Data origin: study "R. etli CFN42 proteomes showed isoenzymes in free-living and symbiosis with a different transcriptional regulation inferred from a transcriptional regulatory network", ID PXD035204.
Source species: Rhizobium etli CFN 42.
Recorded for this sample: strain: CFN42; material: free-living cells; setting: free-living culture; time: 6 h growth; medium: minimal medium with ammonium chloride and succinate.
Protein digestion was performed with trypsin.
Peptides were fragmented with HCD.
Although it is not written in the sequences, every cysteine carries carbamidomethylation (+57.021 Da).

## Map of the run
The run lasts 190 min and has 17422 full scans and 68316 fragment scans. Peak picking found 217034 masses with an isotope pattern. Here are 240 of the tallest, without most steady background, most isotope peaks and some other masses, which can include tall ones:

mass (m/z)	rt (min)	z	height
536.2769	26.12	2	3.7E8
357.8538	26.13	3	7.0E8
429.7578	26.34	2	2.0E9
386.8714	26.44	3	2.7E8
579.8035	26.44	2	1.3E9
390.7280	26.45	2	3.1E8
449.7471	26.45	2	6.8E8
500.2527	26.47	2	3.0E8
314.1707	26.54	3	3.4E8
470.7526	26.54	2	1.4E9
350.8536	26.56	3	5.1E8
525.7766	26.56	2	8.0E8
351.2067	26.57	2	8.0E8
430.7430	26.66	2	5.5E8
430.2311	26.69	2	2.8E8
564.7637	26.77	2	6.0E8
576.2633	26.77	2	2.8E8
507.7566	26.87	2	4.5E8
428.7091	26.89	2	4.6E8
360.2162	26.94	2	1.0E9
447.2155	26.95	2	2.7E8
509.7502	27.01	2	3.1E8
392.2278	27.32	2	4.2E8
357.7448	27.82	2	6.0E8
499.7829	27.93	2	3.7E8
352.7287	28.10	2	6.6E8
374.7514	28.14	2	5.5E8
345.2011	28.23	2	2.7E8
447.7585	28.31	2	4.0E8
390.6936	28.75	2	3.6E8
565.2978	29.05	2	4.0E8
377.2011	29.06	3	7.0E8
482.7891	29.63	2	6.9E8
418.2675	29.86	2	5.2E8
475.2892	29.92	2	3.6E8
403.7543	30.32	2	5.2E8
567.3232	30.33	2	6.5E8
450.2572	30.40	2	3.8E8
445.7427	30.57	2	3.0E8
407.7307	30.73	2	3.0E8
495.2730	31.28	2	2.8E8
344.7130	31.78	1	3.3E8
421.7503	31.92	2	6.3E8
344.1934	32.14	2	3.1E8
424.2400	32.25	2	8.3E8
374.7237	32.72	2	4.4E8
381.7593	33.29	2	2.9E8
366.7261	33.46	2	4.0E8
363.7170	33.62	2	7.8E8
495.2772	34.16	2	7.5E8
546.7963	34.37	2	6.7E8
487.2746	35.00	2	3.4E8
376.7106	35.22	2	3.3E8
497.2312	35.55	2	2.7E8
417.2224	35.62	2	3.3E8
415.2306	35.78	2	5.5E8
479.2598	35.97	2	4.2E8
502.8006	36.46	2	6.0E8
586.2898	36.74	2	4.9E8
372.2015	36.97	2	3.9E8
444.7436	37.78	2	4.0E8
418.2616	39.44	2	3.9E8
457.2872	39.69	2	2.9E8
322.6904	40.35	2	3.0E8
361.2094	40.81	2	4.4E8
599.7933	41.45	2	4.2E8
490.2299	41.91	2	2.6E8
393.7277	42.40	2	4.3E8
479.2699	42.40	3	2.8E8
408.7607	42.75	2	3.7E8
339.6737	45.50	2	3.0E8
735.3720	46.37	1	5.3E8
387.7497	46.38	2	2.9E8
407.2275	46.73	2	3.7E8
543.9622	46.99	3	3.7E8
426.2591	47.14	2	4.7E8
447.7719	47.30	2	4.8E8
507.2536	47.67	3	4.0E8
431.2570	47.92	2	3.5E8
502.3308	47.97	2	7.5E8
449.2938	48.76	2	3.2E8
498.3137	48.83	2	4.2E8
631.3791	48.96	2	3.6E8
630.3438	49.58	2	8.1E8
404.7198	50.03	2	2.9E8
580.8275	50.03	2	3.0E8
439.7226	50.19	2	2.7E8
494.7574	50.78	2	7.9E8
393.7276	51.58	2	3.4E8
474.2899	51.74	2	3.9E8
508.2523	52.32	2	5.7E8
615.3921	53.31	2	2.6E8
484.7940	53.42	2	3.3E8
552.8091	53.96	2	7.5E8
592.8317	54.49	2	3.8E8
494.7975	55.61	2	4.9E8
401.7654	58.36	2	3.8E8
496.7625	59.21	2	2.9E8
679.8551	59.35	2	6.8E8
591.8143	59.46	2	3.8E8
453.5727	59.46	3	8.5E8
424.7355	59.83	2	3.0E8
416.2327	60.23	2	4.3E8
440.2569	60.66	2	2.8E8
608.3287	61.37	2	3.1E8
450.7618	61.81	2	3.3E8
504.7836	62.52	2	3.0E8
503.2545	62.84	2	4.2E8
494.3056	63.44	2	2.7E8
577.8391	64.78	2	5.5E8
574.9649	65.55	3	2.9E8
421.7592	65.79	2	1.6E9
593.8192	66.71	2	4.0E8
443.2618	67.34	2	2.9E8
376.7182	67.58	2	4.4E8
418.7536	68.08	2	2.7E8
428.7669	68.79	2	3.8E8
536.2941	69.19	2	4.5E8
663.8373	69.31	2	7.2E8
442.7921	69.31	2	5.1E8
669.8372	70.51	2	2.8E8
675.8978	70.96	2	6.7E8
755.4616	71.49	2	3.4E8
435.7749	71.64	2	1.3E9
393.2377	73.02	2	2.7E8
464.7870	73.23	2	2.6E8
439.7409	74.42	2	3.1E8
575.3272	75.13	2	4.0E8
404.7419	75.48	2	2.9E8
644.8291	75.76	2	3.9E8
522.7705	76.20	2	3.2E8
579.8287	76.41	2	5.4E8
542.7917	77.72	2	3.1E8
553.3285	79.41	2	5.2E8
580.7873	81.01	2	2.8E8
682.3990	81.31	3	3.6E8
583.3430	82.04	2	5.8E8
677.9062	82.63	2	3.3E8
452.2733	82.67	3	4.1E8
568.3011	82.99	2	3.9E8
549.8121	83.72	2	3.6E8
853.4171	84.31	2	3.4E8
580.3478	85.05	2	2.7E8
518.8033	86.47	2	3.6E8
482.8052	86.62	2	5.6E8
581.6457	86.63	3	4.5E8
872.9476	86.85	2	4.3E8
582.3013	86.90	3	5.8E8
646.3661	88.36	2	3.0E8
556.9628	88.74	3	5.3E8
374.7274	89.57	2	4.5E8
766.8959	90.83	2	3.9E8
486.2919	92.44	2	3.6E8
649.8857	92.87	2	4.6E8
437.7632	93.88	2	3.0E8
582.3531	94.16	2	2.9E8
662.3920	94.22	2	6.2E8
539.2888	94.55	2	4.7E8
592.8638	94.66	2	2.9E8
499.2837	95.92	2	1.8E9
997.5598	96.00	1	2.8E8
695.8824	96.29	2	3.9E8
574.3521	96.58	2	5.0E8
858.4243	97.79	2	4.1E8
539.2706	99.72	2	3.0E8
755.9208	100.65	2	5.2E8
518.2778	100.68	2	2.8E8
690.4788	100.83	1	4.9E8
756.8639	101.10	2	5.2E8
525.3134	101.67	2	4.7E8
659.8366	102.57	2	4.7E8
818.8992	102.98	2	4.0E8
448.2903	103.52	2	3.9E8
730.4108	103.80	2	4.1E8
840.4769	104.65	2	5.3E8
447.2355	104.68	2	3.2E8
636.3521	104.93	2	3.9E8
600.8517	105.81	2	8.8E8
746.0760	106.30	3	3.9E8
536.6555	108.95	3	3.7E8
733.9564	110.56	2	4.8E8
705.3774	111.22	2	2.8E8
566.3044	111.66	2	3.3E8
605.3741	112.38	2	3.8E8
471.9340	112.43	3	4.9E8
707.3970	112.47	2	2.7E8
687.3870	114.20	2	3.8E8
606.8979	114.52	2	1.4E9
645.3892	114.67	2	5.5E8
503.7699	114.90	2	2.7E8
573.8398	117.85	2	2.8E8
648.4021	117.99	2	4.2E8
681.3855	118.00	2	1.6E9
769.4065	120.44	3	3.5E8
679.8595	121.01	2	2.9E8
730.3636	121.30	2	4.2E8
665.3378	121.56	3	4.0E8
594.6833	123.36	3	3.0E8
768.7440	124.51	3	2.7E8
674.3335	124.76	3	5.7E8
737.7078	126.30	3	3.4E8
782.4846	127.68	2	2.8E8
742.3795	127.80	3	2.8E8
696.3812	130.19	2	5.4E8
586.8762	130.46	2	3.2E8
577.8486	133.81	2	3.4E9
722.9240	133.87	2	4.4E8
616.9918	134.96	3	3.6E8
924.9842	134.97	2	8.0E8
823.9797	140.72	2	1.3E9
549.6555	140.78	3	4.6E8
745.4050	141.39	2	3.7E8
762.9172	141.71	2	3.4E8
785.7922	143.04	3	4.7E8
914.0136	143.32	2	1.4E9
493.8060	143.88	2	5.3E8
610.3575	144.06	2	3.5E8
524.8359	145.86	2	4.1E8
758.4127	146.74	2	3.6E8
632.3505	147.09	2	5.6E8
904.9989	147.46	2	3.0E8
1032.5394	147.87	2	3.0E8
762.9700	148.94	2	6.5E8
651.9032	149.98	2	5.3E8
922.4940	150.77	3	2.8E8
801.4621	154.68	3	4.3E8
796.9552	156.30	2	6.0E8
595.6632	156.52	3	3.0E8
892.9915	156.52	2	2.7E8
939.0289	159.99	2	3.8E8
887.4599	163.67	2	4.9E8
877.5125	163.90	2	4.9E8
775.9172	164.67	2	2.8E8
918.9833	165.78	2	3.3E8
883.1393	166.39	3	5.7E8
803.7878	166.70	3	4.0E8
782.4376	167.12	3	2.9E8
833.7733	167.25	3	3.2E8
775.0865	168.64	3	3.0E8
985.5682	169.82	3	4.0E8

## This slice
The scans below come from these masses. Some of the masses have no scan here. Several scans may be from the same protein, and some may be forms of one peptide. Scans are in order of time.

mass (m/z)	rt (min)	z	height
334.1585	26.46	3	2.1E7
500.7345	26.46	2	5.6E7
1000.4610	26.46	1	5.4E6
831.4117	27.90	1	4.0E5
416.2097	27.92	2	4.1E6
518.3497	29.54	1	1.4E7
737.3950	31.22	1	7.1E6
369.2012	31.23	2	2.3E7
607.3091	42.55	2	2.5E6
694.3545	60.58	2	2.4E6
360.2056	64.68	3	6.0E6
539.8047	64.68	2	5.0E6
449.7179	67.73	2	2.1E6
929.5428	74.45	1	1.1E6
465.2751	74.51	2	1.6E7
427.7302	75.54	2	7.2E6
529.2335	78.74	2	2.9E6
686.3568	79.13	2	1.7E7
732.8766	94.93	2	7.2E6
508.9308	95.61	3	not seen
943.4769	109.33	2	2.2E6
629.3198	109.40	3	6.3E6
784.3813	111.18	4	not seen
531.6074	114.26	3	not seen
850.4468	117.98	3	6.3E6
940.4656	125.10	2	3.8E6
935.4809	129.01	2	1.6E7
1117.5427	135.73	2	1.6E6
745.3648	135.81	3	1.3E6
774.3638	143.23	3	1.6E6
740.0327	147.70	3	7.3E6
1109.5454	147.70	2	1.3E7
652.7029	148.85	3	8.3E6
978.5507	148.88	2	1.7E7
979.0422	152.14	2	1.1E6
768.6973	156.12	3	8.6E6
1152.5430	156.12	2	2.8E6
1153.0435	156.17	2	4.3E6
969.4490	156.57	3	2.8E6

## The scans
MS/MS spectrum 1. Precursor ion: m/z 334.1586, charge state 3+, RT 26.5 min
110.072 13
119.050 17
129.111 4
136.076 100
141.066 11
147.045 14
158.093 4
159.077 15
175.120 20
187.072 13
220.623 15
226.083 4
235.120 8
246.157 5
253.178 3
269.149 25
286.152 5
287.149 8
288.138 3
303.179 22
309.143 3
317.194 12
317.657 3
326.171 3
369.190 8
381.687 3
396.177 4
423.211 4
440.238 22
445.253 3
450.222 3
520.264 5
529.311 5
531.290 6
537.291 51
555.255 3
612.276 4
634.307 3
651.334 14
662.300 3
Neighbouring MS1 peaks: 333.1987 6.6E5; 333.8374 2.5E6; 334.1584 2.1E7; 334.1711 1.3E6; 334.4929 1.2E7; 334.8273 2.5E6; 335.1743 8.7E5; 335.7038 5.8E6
Peaks accounted for: 136.076 imm Y, 537.291 y4, 269.149 y4^2+, 440.238 y3, 303.179 y2, 175.120 y1, 220.623 y3^2+, 159.077 internal GE-CO, 651.334 y5, 110.072 imm H, 187.072 internal GE, 235.120 internal PH, 286.152 y2-NH3, 520.264 y4-NH3, 423.211 y3-NH3, 158.093 y1-NH3, 381.687 y6-H2O^2+, 317.657 y5-NH3^2+, 326.171 y5^2+, 634.307 y5-NH3
Ranking:
1. YGENPHQR - confident
Source protein: Bifunctional purine biosynthesis protein PurH (purH, Q2K2T6)

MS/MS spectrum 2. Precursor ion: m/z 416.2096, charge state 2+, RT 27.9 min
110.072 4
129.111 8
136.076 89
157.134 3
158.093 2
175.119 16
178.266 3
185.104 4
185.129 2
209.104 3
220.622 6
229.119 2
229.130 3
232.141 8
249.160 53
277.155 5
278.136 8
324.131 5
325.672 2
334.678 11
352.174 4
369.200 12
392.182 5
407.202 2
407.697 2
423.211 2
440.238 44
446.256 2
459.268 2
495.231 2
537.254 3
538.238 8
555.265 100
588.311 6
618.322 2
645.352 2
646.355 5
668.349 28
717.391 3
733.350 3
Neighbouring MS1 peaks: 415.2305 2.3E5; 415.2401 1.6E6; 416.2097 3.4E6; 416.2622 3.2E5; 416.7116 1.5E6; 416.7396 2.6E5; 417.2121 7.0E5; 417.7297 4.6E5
Peaks accounted for: 555.265 y5, 136.076 imm Y, 249.160 a2, 440.238 y4, 668.349 y6, 175.119 y1, 369.200 y3, 334.678 y6^2+, 232.141 y2, 538.238 y5-NH3, 278.136 y5^2+, 220.622 y4^2+, 277.155 b2, 324.131 internal DAH, 392.182 b3, 110.072 imm H, 352.174 y3-NH3, 537.254 y5-H2O, 209.104 internal AH, 423.211 y4-NH3, 229.119 internal LD, 407.697 p-NH3^2+, 158.093 y1-NH3, 407.202 p-H2O^2+, 325.672 y6-H2O^2+
Ranking:
1. YLDAHGR - confident
Source protein: Plasmid partitioning protein RepAf1 (repAf1, Q2JY77)

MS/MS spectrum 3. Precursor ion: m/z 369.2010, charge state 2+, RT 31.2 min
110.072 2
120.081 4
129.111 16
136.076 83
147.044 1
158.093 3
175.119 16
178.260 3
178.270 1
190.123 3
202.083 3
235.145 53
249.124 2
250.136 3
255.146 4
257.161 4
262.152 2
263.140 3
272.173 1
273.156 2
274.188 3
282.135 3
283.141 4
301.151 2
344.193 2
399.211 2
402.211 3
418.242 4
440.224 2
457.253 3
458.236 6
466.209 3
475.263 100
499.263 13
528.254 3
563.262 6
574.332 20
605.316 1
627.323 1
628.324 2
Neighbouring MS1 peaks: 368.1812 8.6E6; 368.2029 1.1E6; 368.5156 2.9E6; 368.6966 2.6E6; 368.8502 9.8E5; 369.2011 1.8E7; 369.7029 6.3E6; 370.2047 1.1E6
Peaks accounted for: 475.263 y5, 136.076 imm Y, 235.145 a2, 574.332 y6, 175.119 y1, 458.236 y5-NH3, 418.242 y4, 257.161 y2-NH3, 158.093 y1-NH3, 263.140 b2, 274.188 y2, 202.083 internal GGS, 457.253 y5-H2O, 301.151 internal VGGS, 344.193 y3-NH3
Ranking:
1. YVGGSVR - confident
Source protein: Probable processing protease protein (RHE_CH00978, Q2KBJ7)

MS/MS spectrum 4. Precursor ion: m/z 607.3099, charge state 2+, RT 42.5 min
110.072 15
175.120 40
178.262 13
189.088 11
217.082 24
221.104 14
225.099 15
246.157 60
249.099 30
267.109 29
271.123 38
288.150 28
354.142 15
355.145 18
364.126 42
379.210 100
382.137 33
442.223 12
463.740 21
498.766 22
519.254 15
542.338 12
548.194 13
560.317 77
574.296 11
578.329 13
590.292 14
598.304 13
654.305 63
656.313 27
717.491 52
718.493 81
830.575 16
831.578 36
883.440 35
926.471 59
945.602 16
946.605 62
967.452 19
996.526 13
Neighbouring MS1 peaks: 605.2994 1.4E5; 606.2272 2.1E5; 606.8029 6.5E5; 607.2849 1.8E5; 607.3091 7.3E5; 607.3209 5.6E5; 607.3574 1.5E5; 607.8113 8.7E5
Peaks accounted for: 560.317 y6, 654.305 b6, 926.471 y10, 175.120 y1, 271.123 b2-NH3, 288.150 b2, 463.740 y10^2+, 598.304 p-H2O^2+, 442.223 b4
Ranking:
1. MRPGPN[Deamidated]GAGLSR - likely
Source protein: Probable oxidoreductase (Aldo/keto reductase) protein (RHE_CH03774, Q2K3R3), if the peptide is right

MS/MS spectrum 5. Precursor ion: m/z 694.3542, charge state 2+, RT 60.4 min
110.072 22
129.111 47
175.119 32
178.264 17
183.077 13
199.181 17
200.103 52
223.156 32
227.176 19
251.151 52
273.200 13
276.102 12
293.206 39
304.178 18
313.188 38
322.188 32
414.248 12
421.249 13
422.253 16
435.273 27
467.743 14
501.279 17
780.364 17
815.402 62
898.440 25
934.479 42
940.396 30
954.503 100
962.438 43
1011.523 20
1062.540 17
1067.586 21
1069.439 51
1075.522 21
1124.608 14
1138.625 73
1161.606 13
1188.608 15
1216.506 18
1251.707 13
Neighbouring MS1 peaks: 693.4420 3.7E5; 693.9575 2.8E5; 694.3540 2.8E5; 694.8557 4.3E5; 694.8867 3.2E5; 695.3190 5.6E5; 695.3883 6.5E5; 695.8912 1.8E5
Peaks accounted for: 815.402 y8, 200.103 b2, 962.438 y9, 313.188 b3, 175.119 y1, 898.440 y9-CH4SO, 1075.522 y10, 1011.523 y10-CH4SO, 501.279 y5, 1188.608 y11, 1124.608 y11-CH4SO, 183.077 b2-NH3, 414.248 y4
Ranking:
1. AQLLM[Oxidation]GQESPAAR - confident
Source protein: Probable processing protease protein (RHE_CH00978, Q2KBJ7)

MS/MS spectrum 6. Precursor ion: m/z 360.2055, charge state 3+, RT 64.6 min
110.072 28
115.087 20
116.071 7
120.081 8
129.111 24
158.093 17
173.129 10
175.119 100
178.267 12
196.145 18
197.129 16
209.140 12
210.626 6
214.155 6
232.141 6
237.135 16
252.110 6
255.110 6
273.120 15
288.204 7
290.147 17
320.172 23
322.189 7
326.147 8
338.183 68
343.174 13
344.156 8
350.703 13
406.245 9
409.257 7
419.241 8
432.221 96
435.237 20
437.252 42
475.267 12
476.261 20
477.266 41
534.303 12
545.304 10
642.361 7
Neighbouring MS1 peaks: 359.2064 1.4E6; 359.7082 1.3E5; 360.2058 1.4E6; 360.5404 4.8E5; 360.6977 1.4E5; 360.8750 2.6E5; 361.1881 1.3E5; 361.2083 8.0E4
Peaks accounted for: 175.119 y1, 432.221 y4, 338.183 b3, 437.252 b4, 110.072 imm H, 320.172 b3-H2O, 158.093 y1-NH3, 290.147 y2, 197.129 internal VP, 237.135 internal HV, 273.120 y2-NH3, 343.174 y3-H2O, 534.303 b5, 209.140 internal HV-CO, 173.129 a2, 545.304 y5, 419.241 b4-H2O, 344.156 y3-NH3, 642.361 y6, 409.257 a4
Ranking:
1. SIHVPLAADR - confident
Source protein: ATP-binding protein (RHE_CH03892, Q2K3E8)

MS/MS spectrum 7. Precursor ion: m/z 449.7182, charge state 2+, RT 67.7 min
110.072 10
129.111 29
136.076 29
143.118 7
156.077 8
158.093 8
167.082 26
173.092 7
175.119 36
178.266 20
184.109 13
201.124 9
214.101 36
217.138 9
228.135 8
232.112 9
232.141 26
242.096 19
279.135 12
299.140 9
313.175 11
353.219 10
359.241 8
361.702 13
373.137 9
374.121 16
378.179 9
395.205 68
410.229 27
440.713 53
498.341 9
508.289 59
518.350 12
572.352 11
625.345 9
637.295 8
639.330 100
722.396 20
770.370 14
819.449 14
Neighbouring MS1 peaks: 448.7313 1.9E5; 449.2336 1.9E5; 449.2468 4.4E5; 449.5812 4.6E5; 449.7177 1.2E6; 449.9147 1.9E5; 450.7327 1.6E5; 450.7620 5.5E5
Peaks accounted for: 639.330 y5, 395.205 y3, 508.289 y4, 440.713 p-H2O^2+, 175.119 y1, 136.076 imm Y, 232.141 y2, 242.096 b2-H2O, 374.121 b3-NH3, 770.370 y6, 378.179 y3-NH3, 232.112 a2, 373.137 b3-H2O, 158.093 y1-NH3
Ranking:
1. QMMLYGR - confident
Source protein: Probable processing protease protein (RHE_CH00978, Q2KBJ7)

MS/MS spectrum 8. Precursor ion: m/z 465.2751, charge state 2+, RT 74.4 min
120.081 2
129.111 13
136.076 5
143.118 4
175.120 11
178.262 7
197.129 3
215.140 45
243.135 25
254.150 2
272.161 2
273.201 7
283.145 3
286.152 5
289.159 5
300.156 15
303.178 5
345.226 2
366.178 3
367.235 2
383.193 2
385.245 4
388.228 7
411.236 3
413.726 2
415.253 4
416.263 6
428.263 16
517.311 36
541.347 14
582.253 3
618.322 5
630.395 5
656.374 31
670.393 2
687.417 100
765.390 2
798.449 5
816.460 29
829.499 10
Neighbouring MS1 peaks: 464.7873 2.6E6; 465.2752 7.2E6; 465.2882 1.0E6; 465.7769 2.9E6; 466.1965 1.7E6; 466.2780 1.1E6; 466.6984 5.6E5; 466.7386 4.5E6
Peaks accounted for: 687.417 y6, 215.140 a2, 517.311 y4, 816.460 y7, 243.135 b2, 300.156 b3, 175.120 y1, 416.263 y3, 798.449 y7-H2O, 630.395 y5, 303.178 y2, 286.152 y2-NH3, 385.245 internal GITI, 670.393 y6-NH3, 272.161 a3
Ranking:
1. LEGITIQR - confident
Source protein: Probable processing protease protein (RHE_CH00978, Q2KBJ7)

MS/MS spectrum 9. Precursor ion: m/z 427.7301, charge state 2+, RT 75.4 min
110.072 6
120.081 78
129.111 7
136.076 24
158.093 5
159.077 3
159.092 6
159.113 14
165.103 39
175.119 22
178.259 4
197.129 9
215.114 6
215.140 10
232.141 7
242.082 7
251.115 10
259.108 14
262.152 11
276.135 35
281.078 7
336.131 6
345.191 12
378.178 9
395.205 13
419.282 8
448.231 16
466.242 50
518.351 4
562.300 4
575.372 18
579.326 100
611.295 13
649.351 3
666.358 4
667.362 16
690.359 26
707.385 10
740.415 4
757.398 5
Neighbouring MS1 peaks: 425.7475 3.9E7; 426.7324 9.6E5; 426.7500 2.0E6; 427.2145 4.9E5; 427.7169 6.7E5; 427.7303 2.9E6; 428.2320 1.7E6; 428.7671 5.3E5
Peaks accounted for: 579.326 y5, 120.081 imm F, 466.242 y4, 276.135 b2, 690.359 y6-NH3, 136.076 imm Y, 175.119 y1, 448.231 y4-H2O, 259.108 b2-NH3, 395.205 y3, 707.385 y6, 378.178 y3-NH3, 232.141 y2, 215.114 y2-NH3, 158.093 y1-NH3, 562.300 y5-NH3
Ranking:
1. FQIAYGR - confident
Source protein: Plasmid partitioning protein RepBa1 (repBa1, Q2K2R3)

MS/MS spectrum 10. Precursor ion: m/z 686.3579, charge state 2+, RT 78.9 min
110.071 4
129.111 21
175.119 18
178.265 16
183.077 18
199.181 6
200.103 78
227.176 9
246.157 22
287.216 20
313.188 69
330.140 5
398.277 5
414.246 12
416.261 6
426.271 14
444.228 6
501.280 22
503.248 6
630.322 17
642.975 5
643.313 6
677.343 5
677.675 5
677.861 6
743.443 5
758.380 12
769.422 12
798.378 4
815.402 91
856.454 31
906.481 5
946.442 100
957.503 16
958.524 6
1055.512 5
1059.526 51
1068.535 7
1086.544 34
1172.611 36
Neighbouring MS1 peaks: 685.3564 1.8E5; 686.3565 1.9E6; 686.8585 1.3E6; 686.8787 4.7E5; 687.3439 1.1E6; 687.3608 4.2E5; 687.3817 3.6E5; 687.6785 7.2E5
Compared with scan 5, this peptide measures about 15.99 Da lighter. The peaks in common include scan 5's b2, b3, y1, y4, y5 and y8. Shifted by that mass: that scan's y9 to 946.442, y10 to 1059.526, y11 to 1172.611.
Peaks accounted for: 946.442 y9, 815.402 y8, 200.103 b2, 313.188 b3, 1059.526 y10, 1172.611 y11, 501.280 y5, 246.157 y2, 183.077 b2-NH3, 175.119 y1, 630.322 y6, 426.271 b4, 414.246 y4, 758.380 y7, 227.176 internal LL, 199.181 internal LL-CO, 398.277 a4, 1055.512 b10, 798.378 y8-NH3
Ranking:
1. AQLLMGQESPAAR - confident
Source protein: Probable processing protease protein (RHE_CH00978, Q2KBJ7)

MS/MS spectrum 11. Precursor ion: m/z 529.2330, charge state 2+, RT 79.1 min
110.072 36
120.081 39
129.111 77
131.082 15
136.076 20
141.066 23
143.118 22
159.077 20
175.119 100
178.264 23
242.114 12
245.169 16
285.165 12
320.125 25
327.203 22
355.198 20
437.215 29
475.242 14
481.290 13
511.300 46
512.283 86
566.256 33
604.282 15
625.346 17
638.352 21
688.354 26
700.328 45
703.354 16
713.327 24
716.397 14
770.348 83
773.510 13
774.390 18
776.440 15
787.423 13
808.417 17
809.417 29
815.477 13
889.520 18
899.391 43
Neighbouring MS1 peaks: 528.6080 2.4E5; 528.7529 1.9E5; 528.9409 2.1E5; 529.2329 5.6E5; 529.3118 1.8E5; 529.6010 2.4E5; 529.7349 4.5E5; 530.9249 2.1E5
Peaks accounted for: 175.119 y1, 770.348 y6, 899.391 y7, 120.081 imm F, 566.256 y4, 437.215 y3, 713.327 y5, 141.066 b2-H2O, 159.077 b2, 131.082 a2
Ranking:
1. GTEGFEFDR - confident
Source protein: ATP-binding protein (RHE_CH03892, Q2K3E8)
Apparently also in the isolation window: REDIADIAVEHYR (3+, m/z 529.60): 475.242 y3, 604.282 y4, 700.328 b6, 703.354 y5, 774.390 y6

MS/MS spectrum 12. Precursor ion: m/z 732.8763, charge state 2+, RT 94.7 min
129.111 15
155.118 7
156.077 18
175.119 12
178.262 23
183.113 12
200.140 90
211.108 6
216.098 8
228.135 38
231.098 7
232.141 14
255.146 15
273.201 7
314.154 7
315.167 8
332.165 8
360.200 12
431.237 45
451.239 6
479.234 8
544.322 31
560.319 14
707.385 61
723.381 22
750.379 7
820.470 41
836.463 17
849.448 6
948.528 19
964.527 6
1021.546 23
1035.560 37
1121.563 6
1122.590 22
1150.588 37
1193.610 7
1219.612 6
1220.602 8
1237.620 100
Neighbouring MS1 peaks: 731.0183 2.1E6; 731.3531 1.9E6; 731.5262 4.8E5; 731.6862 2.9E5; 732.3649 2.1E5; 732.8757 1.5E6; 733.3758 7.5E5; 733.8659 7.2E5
Peaks accounted for: 1237.620 y11, 200.140 a2, 707.385 y6, 431.237 y4, 820.470 y7, 228.135 b2, 1035.560 y9, 1150.588 y10, 544.322 y5, 948.528 y8, 232.141 y2, 175.119 y1, 360.200 y3, 315.167 b3, 216.098 internal SQ, 1220.602 y11-NH3, 211.108 b2-NH3, 1219.612 y11-H2O
Ranking:
1. NLSDSQLYIAQGR - confident
Source protein: Plasmid partitioning protein RepBa1 (repBa1, Q2K2R3)

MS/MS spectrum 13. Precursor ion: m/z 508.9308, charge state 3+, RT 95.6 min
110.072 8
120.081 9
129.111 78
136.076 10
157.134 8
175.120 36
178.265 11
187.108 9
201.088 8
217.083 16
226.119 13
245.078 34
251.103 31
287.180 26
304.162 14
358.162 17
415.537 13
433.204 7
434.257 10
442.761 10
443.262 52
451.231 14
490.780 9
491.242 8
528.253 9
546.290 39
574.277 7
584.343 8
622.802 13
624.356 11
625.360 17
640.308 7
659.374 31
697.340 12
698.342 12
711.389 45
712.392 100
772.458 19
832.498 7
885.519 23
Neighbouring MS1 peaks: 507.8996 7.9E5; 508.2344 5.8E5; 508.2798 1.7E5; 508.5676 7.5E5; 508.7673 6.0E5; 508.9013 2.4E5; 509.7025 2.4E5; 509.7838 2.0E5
Peaks accounted for: no assignments
Ranking: unidentified

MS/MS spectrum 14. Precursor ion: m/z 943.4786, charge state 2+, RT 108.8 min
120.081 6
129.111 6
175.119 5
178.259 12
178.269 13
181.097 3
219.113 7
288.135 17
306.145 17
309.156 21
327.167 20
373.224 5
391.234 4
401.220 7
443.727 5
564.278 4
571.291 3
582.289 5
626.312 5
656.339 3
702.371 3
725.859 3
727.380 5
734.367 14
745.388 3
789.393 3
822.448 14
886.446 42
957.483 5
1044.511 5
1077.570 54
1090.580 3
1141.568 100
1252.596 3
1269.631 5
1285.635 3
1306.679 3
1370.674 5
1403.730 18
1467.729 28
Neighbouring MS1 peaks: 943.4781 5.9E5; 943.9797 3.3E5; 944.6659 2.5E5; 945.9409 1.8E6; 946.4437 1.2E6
Peaks accounted for: 1141.568 y11, 1077.570 y11-CH4SO, 886.446 y8, 1467.729 y14, 309.156 internal PTQ-H2O, 327.167 internal PTQ, 1403.730 y14-CH4SO, 288.135 b3-H2O, 306.145 b3, 822.448 y8-CH4SO, 734.367 y14^2+, 219.113 b2, 401.220 b4-H2O, 120.081 imm F, 175.119 y1, 957.483 y9, 1269.631 y12, 1370.674 y13, 727.380 b7-H2O, 626.312 y12-H2O^2+, 582.289 internal PTQPSA, 1044.511 y10, 1252.596 y12-NH3, 789.393 y7, 725.859 y14-NH3^2+, 571.291 y11^2+, 1306.679 y13-CH4SO, 702.371 y14-CH4SO^2+, 745.388 b7
Ranking:
1. FASLPTQPSAPPVM[Oxidation]EAAR - confident
Source protein: Probable processing protease protein (RHE_CH00978, Q2KBJ7)

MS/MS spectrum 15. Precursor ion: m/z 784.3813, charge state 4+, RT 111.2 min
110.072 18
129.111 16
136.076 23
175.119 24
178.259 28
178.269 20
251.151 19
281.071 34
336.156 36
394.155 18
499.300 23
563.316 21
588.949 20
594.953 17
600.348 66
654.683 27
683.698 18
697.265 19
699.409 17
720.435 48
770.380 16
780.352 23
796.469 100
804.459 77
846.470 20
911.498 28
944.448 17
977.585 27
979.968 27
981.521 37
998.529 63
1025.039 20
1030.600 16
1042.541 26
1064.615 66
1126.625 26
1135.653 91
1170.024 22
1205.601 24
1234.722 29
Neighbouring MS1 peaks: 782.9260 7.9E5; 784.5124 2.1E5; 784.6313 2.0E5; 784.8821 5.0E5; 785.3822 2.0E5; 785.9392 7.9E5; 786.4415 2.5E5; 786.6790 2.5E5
Peaks accounted for: 796.469 y8, 600.348 y6, 911.498 y9, 1042.541 y10, 1205.601 y11, 175.119 y1, 499.300 y5, 780.352 b20^3+, 136.076 imm Y, 1170.024 b20^2+, 110.072 imm H, 699.409 y7, 594.953 b16^3+
Ranking:
1. TTLAHSVRPDDSTYHTFYMDPVTGAPVR - probable
Source protein: Glucoronyl hydrolase protein (RHE_PF00318, Q2JYX8)

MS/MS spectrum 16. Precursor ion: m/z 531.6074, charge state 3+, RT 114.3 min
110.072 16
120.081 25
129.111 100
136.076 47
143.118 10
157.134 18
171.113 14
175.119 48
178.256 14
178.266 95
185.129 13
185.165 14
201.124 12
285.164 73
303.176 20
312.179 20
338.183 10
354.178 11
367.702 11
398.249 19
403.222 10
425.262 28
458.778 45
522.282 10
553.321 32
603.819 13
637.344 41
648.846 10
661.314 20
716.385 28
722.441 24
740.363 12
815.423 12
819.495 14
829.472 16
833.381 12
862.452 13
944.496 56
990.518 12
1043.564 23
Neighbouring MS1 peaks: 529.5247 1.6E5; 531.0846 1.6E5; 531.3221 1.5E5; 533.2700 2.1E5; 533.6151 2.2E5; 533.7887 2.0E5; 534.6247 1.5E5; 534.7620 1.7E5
Peaks accounted for: 944.496 y7, 175.119 y1, 136.076 imm Y, 553.321 y4, 716.385 y5, 425.262 y3, 1043.564 y8, 312.179 y2, 110.072 imm H, 829.472 y6, 171.113 b2, 603.819 y9^2+, 740.363 y12^2+, 143.118 a2, 522.282 y8^2+
Ranking:
1. LGTDYVDLYQIHR - confident
Source protein: Probable oxidoreductase (Aldo/keto reductase) protein (RHE_CH03774, Q2K3R3)

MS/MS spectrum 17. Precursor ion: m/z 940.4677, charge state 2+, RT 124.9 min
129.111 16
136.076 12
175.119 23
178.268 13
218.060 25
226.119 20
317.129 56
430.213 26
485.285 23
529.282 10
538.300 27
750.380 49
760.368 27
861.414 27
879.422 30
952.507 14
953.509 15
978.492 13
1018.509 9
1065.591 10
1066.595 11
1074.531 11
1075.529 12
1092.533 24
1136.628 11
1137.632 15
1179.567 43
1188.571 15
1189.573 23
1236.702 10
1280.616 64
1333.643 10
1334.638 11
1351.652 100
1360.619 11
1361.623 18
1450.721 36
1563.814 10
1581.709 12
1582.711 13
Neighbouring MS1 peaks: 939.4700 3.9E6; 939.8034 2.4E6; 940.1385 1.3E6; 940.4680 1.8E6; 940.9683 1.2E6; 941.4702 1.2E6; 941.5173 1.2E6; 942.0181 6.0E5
Peaks accounted for: 1351.652 y12, 1280.616 y11, 317.129 b3, 750.380 y6, 1179.567 y10, 1450.721 y13, 879.422 y7, 861.414 y7-H2O, 538.300 y4, 430.213 b4, 218.060 b2, 1092.533 y9, 175.119 y1, 978.492 y8, 136.076 imm Y, 1075.529 y9-H2O 13C, 1334.638 y12-H2O 13C, 1074.531 y9-H2O, 1333.643 y12-H2O, 1563.814 y14, 529.282 b5
Ranking:
1. GCVLVATSNVEPDSLYR - confident
Source protein: ATP-binding protein (RHE_CH03892, Q2K3E8)

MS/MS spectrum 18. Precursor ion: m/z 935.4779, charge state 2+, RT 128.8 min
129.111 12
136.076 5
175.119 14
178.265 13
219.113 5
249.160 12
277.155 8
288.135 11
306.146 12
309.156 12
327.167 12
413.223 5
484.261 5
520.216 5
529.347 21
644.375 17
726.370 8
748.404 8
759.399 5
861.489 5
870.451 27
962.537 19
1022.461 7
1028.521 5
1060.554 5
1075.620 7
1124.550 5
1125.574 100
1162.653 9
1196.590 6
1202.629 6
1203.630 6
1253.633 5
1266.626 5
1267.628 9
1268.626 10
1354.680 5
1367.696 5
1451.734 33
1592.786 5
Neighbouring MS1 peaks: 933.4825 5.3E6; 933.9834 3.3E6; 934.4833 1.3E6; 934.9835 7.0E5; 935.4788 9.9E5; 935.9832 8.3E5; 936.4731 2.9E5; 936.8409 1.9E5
Against scan 14, this peptide measures about 16.00 Da lighter. Shared peaks include scan 14's b2, b3 and y1. Moved by the same mass: that scan's y8 to 870.451, y10 to 1028.521, y11 to 1125.574, y12 to 1253.633, y13 to 1354.680.
Peaks accounted for: 1125.574 y11, 1451.734 y14, 870.451 y8, 175.119 y1, 306.146 b3, 327.167 internal PTQ, 309.156 internal PTQ-H2O, 288.135 b3-H2O, 726.370 y14^2+, 1354.680 y13, 219.113 b2, 1253.633 y12, 1028.521 y10
Ranking:
1. FASLPTQPSAPPVMEAAR - confident
Source protein: Probable processing protease protein (RHE_CH00978, Q2KBJ7)

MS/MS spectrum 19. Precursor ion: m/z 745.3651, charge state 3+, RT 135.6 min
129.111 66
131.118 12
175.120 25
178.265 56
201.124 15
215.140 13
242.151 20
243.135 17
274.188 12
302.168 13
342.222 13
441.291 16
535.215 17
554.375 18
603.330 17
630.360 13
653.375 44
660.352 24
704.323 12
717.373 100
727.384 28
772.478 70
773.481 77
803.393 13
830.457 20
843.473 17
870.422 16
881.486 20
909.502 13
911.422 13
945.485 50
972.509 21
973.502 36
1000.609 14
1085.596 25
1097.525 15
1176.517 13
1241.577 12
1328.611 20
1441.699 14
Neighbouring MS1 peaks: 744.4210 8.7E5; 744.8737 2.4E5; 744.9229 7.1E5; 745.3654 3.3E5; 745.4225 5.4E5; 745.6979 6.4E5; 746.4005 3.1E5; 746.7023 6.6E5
Peaks accounted for: 717.373 y7, 945.485 y9, 653.375 y7-CH4SO, 175.120 y1, 660.352 y6, 830.457 y8, 881.486 y9-CH4SO, 603.330 y5, 535.215 b6, 302.168 y5^2+, 1176.517 b12
Ranking:
1. AAGGDYPTTVENIDIGGPAM[Oxidation]IR - probable
Source protein: Bifunctional purine biosynthesis protein PurH (purH, Q2K2T6)

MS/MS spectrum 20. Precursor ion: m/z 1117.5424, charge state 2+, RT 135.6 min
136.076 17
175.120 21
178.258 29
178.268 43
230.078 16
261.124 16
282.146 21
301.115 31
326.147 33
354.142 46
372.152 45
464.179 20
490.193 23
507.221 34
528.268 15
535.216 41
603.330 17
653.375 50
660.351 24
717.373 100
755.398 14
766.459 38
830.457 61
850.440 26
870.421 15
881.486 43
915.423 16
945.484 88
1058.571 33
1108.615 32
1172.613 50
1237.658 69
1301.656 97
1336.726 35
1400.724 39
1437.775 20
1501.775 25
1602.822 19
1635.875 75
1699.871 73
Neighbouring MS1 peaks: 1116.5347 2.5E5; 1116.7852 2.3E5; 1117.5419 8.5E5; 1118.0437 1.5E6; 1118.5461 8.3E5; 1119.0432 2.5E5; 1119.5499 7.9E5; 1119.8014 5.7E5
Same neutral mass as scan 19, at another charge and at about the same time. Shared peaks include that scan's b6, y1, y5, y6, y7, y8 and y9.
Peaks accounted for: 717.373 y7, 1301.656 y12, 945.484 y9, 1635.875 y16-CH4SO, 1699.871 y16, 1237.658 y12-CH4SO, 830.457 y8, 1172.613 y11, 653.375 y7-CH4SO, 354.142 b5-H2O, 372.152 b5, 881.486 y9-CH4SO, 535.216 b6, 1400.724 y13, 766.459 y8-CH4SO, 1336.726 y13-CH4SO, 507.221 a6, 1058.571 y10, 1108.615 y11-CH4SO, 301.115 internal AGGD, 850.440 y16^2+, 1501.775 y14, 660.351 y6, 175.120 y1, 1437.775 y14-CH4SO, 1602.822 y15, 603.330 y5, 136.076 imm Y, 261.124 internal YP, 915.423 b10-H2O, 230.078 internal GGD, 528.268 internal PTTVE
Ranking:
1. AAGGDYPTTVENIDIGGPAM[Oxidation]IR - confident
Source protein: Bifunctional purine biosynthesis protein PurH (purH, Q2K2T6)

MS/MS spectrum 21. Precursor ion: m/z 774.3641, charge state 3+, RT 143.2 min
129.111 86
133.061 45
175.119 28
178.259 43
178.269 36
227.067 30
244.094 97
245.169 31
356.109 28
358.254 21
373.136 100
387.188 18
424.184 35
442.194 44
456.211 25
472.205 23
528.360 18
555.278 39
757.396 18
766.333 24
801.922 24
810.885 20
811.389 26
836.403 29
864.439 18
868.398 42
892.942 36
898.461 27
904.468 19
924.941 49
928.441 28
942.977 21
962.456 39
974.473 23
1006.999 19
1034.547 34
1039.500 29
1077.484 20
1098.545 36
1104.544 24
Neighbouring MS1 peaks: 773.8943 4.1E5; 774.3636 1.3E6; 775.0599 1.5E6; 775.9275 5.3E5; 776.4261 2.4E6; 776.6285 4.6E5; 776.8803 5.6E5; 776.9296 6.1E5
Peaks accounted for: 373.136 b3, 244.094 b2, 924.941 y17^2+, 868.398 y16^2+, 1098.545 y10, 892.942 y17-CH4SO^2+, 1034.547 y10-CH4SO, 227.067 b2-NH3, 836.403 y16-CH4SO^2+, 356.109 b3-NH3, 175.119 y1, 928.441 y8, 811.389 y15^2+ 13C, 456.211 y8-NH3^2+, 974.473 y18^2+, 472.205 b4, 810.885 y15^2+, 864.439 y8-CH4SO
Ranking:
1. DQEVIDAANEHGIAM[Oxidation]VFTGMR picked at isotope +1 - likely
2. DQEVIDAANEHGIAMVFTGM[Oxidation]R picked at isotope +1 - unlikely
Source protein: Bifunctional purine biosynthesis protein PurH (purH, Q2K2T6)

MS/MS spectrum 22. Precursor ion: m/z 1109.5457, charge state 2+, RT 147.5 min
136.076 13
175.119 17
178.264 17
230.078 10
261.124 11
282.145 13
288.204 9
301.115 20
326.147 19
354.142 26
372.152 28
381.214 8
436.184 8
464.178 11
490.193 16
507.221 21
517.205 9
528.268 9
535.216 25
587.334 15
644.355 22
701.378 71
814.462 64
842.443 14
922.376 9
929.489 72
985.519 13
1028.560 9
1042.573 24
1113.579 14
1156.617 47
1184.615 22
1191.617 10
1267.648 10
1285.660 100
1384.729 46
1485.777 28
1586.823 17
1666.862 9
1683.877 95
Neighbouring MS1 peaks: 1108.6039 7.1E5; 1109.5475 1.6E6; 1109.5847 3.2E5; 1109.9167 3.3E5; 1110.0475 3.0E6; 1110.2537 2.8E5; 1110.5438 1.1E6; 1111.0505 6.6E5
Relative to scan 20, the neutral mass is about 15.99 Da lighter. The peaks in common include scan 20's b5, b6 and y1. Moved by the same mass: scan 20's y5 to 587.334, y6 to 644.355, y7 to 701.378, y8 to 814.462, y9 to 929.489.
Peaks accounted for: 1285.660 y12, 1683.877 y16, 929.489 y9, 701.378 y7, 814.462 y8, 1156.617 y11, 1384.729 y13, 1485.777 y14, 372.152 b5, 354.142 b5-H2O, 535.216 b6, 1042.573 y10, 644.355 y6, 507.221 a6, 301.115 internal AGGD, 175.119 y1, 1586.823 y15, 587.334 y5, 842.443 y16^2+, 136.076 imm Y, 261.124 internal YP, 230.078 internal GGD, 1267.648 y12-H2O, 1666.862 y16-NH3, 528.268 internal PTTVE, 288.204 y2, 517.205 b6-H2O
Ranking:
1. AAGGDYPTTVENIDIGGPAMIR - confident
Source protein: Bifunctional purine biosynthesis protein PurH (purH, Q2K2T6)

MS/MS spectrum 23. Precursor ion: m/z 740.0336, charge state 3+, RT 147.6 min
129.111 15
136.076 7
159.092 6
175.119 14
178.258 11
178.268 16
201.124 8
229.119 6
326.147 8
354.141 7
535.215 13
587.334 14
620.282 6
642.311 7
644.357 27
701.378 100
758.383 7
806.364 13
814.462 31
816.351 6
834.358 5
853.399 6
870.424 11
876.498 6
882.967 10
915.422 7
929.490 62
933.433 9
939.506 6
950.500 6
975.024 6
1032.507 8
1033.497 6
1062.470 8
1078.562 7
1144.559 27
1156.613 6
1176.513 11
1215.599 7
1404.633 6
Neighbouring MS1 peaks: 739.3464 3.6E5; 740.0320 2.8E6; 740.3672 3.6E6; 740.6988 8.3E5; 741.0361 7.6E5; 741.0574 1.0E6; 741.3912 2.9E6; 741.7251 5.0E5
The same neutral mass as scan 22, in a different charge state and at about the same time. Recurring here: scan 22's b6, y1, y5, y6, y7, y8, y9 and y11.
Peaks accounted for: 701.378 y7, 929.490 y9, 814.462 y8, 644.357 y6, 587.334 y5, 175.119 y1, 806.364 a9, 535.215 b6, 1176.513 b12, 933.433 b10, 1062.470 b11, 201.124 internal TV, 136.076 imm Y, 642.311 internal PTTVEN, 354.141 b5-H2O, 915.422 b10-H2O, 1404.633 b14, 1156.613 y11, 816.351 b9-H2O, 229.119 internal VE, 834.358 b9
Ranking:
1. AAGGDYPTTVENIDIGGPAMIR - confident
Source protein: Bifunctional purine biosynthesis protein PurH (purH, Q2K2T6)

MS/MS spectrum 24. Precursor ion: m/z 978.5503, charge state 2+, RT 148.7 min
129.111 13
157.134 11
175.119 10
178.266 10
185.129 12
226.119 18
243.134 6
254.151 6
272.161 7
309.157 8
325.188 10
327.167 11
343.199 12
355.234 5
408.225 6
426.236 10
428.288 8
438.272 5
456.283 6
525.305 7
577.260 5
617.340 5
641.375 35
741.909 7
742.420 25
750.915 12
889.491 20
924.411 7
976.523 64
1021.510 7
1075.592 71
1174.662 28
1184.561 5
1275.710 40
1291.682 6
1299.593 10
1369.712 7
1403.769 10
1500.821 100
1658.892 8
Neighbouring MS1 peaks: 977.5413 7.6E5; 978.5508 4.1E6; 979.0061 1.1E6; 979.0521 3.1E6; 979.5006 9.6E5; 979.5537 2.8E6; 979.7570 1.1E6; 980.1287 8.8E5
Peaks accounted for: 1500.821 y13, 1075.592 y9, 976.523 y8, 1275.710 y11, 641.375 y5, 1174.662 y10, 742.420 y6, 889.491 y7, 226.119 internal PQ, 750.915 y13^2+, 185.129 b2, 327.167 internal TPQ, 157.134 a2, 175.119 y1, 426.236 internal PQTV, 1403.769 y12, 1658.892 y15, 309.157 internal TPQ-H2O, 428.288 a5, 272.161 internal LGT, 525.305 internal PQTVV, 741.909 y13-H2O^2+, 456.283 b5, 254.151 internal LGT-H2O, 438.272 b5-H2O, 355.234 b4
Ranking:
1. AILGTPQTVVSFTPQQIR - confident
Source protein: Probable processing protease protein (RHE_CH00978, Q2KBJ7)

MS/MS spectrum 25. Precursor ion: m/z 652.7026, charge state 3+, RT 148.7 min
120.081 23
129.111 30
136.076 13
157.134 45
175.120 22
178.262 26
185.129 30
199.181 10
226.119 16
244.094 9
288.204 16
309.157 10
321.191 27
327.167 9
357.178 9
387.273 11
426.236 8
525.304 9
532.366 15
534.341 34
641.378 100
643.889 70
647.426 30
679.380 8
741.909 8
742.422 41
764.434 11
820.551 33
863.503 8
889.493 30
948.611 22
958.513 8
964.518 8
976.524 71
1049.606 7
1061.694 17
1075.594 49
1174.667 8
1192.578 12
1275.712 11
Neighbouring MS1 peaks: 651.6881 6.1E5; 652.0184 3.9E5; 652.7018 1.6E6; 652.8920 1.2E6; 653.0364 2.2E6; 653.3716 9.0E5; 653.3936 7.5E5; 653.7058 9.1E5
Same neutral mass as scan 24, at another charge and at about the same time. Recurring here: scan 24's y1, y5, y6, y7, y8, y9, y10 and y11.
Peaks accounted for: 641.378 y5, 976.524 y8, 1075.594 y9, 157.134 a2, 742.422 y6, 889.493 y7, 185.129 b2, 321.191 y5^2+, 120.081 imm F, 175.120 y1, 288.204 y2, 226.119 internal PQ, 764.434 b8-H2O, 1275.712 y11, 309.157 internal TPQ-H2O, 327.167 internal TPQ, 525.304 internal PQTVV, 863.503 b9-H2O, 1174.667 y10, 426.236 internal PQTV, 958.513 y8-H2O, 741.909 y13-H2O^2+, 1049.606 b11-H2O
Ranking:
1. AILGTPQTVVSFTPQQIR - confident
Source protein: Probable processing protease protein (RHE_CH00978, Q2KBJ7)

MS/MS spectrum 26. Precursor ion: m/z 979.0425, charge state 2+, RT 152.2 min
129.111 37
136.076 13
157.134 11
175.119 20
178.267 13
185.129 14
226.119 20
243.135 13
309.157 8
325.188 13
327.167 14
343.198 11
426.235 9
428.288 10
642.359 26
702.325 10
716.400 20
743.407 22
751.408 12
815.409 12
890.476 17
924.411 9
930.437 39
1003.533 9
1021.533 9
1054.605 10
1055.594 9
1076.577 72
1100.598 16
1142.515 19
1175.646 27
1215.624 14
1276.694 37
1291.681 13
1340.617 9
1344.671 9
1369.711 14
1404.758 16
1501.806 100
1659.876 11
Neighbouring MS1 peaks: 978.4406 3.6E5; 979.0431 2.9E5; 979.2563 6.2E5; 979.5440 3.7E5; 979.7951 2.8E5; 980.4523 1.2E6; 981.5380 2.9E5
Relative to scan 24, this peptide measures about 0.98 Da heavier. Recurring here: scan 24's b2 and y1. Shifted by that mass: scan 24's y5 to 642.359, y6 to 743.407, y7 to 890.476, y9 to 1076.577, y10 to 1175.646.
Peaks accounted for: 1501.806 y13, 1076.577 y9, 1276.694 y11, 1175.646 y10, 642.359 y5, 743.407 y6, 226.119 internal PQ, 175.119 y1, 890.476 y7, 1404.758 y12, 185.129 b2, 327.167 internal TPQ, 751.408 y13^2+, 157.134 a2, 1659.876 y15, 426.235 internal PQTV, 309.157 internal TPQ-H2O
Ranking:
1. AILGTPQTVVSFTPQ[Deamidated]QIR - possible
2. AILGTPQTVVSFTPQQ[Deamidated]IR - possible
Source protein: Probable processing protease protein (RHE_CH00978, Q2KBJ7)

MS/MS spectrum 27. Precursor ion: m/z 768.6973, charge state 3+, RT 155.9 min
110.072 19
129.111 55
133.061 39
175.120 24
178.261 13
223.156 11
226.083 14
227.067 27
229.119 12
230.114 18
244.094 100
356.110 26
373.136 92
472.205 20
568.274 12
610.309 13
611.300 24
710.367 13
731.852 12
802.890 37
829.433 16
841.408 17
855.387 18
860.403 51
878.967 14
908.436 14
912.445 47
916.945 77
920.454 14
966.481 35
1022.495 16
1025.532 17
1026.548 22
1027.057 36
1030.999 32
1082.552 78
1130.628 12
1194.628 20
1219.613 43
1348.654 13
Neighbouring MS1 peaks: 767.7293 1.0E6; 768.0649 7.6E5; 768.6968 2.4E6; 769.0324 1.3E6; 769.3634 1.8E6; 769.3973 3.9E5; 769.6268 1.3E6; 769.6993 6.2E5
Peaks accounted for: 244.094 b2, 373.136 b3, 1082.552 y10, 916.945 y17^2+, 860.403 y16^2+, 912.445 y8, 1219.613 y11, 802.890 y15^2+, 966.481 y18^2+, 1030.999 y19^2+, 227.067 b2-NH3, 356.110 b3-NH3, 175.120 y1, 611.300 y5, 472.205 b4, 110.072 imm H, 841.408 y7, 1025.532 y9, 1022.495 y19-NH3^2+, 226.083 b2-H2O, 908.436 y17-NH3^2+, 610.309 y11^2+, 1348.654 y12, 710.367 y6, 731.852 y13^2+, 229.119 internal EV
Ranking:
1. DQEVIDAANEHGIAMVFTGMR - confident
Source protein: Bifunctional purine biosynthesis protein PurH (purH, Q2K2T6)

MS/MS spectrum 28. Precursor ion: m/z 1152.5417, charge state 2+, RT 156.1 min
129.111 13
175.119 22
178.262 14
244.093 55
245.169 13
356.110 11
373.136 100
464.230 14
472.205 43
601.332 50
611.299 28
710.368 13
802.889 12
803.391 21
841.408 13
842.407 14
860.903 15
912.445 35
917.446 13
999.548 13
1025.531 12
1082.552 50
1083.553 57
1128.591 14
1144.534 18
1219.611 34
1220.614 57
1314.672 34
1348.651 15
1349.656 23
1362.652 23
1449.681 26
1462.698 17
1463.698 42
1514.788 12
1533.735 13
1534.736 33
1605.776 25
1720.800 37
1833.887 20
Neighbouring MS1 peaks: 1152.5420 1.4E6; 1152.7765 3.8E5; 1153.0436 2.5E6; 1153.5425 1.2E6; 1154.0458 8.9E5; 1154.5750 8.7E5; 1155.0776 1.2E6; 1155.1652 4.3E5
Same neutral mass as scan 27, at another charge and at about the same time. The peaks in common include scan 27's y6, y7, y8, y9, y10, y11, y12 and y15^2+.
Peaks accounted for: 373.136 b3, 1083.553 y10 13C, 244.093 b2, 1082.552 y10, 472.205 b4, 912.445 y8, 1219.611 y11, 611.299 y5, 1349.656 y12 13C, 175.119 y1, 803.391 y15^2+ 13C, 1462.698 y13, 1348.651 y12, 842.407 y7 13C, 464.230 y4, 1533.735 y14, 841.408 y7, 710.368 y6, 1025.531 y9, 802.889 y15^2+, 356.110 b3-NH3
Ranking:
1. DQEVIDAANEHGIAMVFTGMR - confident
Source protein: Bifunctional purine biosynthesis protein PurH (purH, Q2K2T6)

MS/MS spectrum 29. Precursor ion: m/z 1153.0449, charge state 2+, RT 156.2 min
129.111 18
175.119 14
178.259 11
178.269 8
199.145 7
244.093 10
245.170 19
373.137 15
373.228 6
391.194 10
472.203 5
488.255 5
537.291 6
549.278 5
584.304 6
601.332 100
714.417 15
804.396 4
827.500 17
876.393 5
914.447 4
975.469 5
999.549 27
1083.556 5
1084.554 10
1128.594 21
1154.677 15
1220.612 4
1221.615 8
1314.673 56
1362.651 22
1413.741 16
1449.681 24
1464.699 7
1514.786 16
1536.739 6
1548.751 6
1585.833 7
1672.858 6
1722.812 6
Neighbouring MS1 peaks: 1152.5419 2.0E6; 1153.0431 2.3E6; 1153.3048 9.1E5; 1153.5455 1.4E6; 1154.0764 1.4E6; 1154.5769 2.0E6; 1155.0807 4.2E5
Peaks accounted for: 373.137 b3, 175.119 y1, 244.093 b2, 472.203 b4
Ranking:
1. DQEVIDAANEHGIAMVFTGMR picked at isotope +1 - possible
Source protein: Bifunctional purine biosynthesis protein PurH (purH, Q2K2T6), if the peptide is right

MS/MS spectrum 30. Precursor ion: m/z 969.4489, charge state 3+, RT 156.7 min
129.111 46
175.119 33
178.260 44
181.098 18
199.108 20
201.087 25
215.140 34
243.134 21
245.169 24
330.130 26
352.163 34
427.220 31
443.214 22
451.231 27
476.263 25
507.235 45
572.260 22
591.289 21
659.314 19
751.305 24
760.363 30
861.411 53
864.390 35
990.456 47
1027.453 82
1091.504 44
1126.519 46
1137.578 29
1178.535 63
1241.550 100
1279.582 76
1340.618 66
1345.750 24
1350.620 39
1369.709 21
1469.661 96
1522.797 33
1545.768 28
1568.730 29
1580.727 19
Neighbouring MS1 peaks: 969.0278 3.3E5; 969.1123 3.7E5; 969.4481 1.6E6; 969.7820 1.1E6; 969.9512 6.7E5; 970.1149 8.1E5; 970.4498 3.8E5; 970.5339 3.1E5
Peaks accounted for: 1279.582 y11, 1178.535 y10, 861.411 y7, 990.456 y8, 1091.504 y9, 1350.620 y12, 215.140 a2, 175.119 y1, 760.363 y6, 330.130 internal AEE, 572.260 b5, 443.214 b4, 243.134 b2, 659.314 y5
Ranking:
1. EIAEEIEDVGGEVNAATSTETTSYYAR picked at isotope +1 - probable
Source protein: Probable processing protease protein (RHE_CH00978, Q2KBJ7)

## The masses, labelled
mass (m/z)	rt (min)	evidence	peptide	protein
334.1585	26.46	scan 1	YGENPHQR	purH
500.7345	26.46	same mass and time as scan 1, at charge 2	YGENPHQR	purH
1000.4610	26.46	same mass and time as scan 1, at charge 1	YGENPHQR	purH
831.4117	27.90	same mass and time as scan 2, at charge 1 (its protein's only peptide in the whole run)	YLDAHGR	repAf1 (rests on one peptide)
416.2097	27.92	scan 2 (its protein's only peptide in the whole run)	YLDAHGR	repAf1 (rests on one peptide)
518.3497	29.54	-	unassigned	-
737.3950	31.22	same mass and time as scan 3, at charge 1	YVGGSVR	Probable processing protease protein (Q2KBJ7)
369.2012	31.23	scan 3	YVGGSVR	Probable processing protease protein (Q2KBJ7)
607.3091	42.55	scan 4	MRPGPN[Deamidated]GAGLSR (uncertain)	Probable oxidoreductase (Aldo/keto reductase) protein (Q2K3R3), if the peptide is right
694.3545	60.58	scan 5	AQLLM[Oxidation]GQESPAAR	Probable processing protease protein (Q2KBJ7)
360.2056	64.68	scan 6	SIHVPLAADR	ATP-binding protein (Q2K3E8)
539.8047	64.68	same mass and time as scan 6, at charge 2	SIHVPLAADR	ATP-binding protein (Q2K3E8)
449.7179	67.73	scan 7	QMMLYGR	Probable processing protease protein (Q2KBJ7)
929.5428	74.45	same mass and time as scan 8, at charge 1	LEGITIQR	Probable processing protease protein (Q2KBJ7)
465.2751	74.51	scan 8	LEGITIQR	Probable processing protease protein (Q2KBJ7)
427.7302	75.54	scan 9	FQIAYGR	repBa1
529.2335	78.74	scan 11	GTEGFEFDR	ATP-binding protein (Q2K3E8)
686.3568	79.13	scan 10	AQLLMGQESPAAR	Probable processing protease protein (Q2KBJ7)
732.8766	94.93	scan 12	NLSDSQLYIAQGR	repBa1
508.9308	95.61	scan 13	unassigned	-
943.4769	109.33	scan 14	FASLPTQPSAPPVM[Oxidation]EAAR	Probable processing protease protein (Q2KBJ7)
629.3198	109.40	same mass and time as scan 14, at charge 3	FASLPTQPSAPPVM[Oxidation]EAAR	Probable processing protease protein (Q2KBJ7)
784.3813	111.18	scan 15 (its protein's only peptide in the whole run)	TTLAHSVRPDDSTYHTFYMDPVTGAPVR	Glucoronyl hydrolase protein (Q2JYX8) (rests on one peptide)
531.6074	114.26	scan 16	LGTDYVDLYQIHR	Probable oxidoreductase (Aldo/keto reductase) protein (Q2K3R3)
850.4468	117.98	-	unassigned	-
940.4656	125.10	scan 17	GCVLVATSNVEPDSLYR	ATP-binding protein (Q2K3E8)
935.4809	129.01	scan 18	FASLPTQPSAPPVMEAAR	Probable processing protease protein (Q2KBJ7)
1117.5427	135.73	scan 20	AAGGDYPTTVENIDIGGPAM[Oxidation]IR	purH
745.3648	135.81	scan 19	AAGGDYPTTVENIDIGGPAM[Oxidation]IR	purH
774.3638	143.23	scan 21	DQEVIDAANEHGIAM[Oxidation]VFTGMR picked at isotope +1 (site uncertain)	purH
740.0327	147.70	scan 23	AAGGDYPTTVENIDIGGPAMIR	purH
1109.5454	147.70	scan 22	AAGGDYPTTVENIDIGGPAMIR	purH
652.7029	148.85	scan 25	AILGTPQTVVSFTPQQIR	Probable processing protease protein (Q2KBJ7)
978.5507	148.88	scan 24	AILGTPQTVVSFTPQQIR	Probable processing protease protein (Q2KBJ7)
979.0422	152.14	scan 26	AILGTPQTVVSFTPQ[Deamidated]QIR (site uncertain)	Probable processing protease protein (Q2KBJ7)
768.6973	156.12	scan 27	DQEVIDAANEHGIAMVFTGMR	purH
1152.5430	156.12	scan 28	DQEVIDAANEHGIAMVFTGMR	purH
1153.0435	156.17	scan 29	DQEVIDAANEHGIAMVFTGMR picked at isotope +1 (uncertain)	purH, if the peptide is right
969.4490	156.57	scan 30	EIAEEIEDVGGEVNAATSTETTSYYAR picked at isotope +1	Probable processing protease protein (Q2KBJ7)

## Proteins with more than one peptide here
- Scans 1, 19, 20, 21, 22, 23, 27 and 28: 3 peptides of Bifunctional purine biosynthesis protein PurH (purH, Q2K2T6). These scans cover residues 124-145, 228-235 and 514-534 of its 538 residues. Scan 29 may belong here too.
- Scans 3, 5, 7, 8, 10, 14, 18, 24, 25, 26 and 30: 7 peptides of Probable processing protease protein (RHE_CH00978, Q2KBJ7). These scans cover residues 64-90, 156-173, 206-230, 342-354, 361-367 and 378-385 of its 431 residues.
- Scans 6, 11 and 17: 3 peptides of ATP-binding protein (RHE_CH03892, Q2K3E8). These scans cover residues 174-190, 267-276 and 355-363 of its 387 residues.
- Scans 9 and 12: 2 peptides of Plasmid partitioning protein RepBa1 (repBa1, Q2K2R3). These scans cover residues 117-123 and 142-154 of its 335 residues.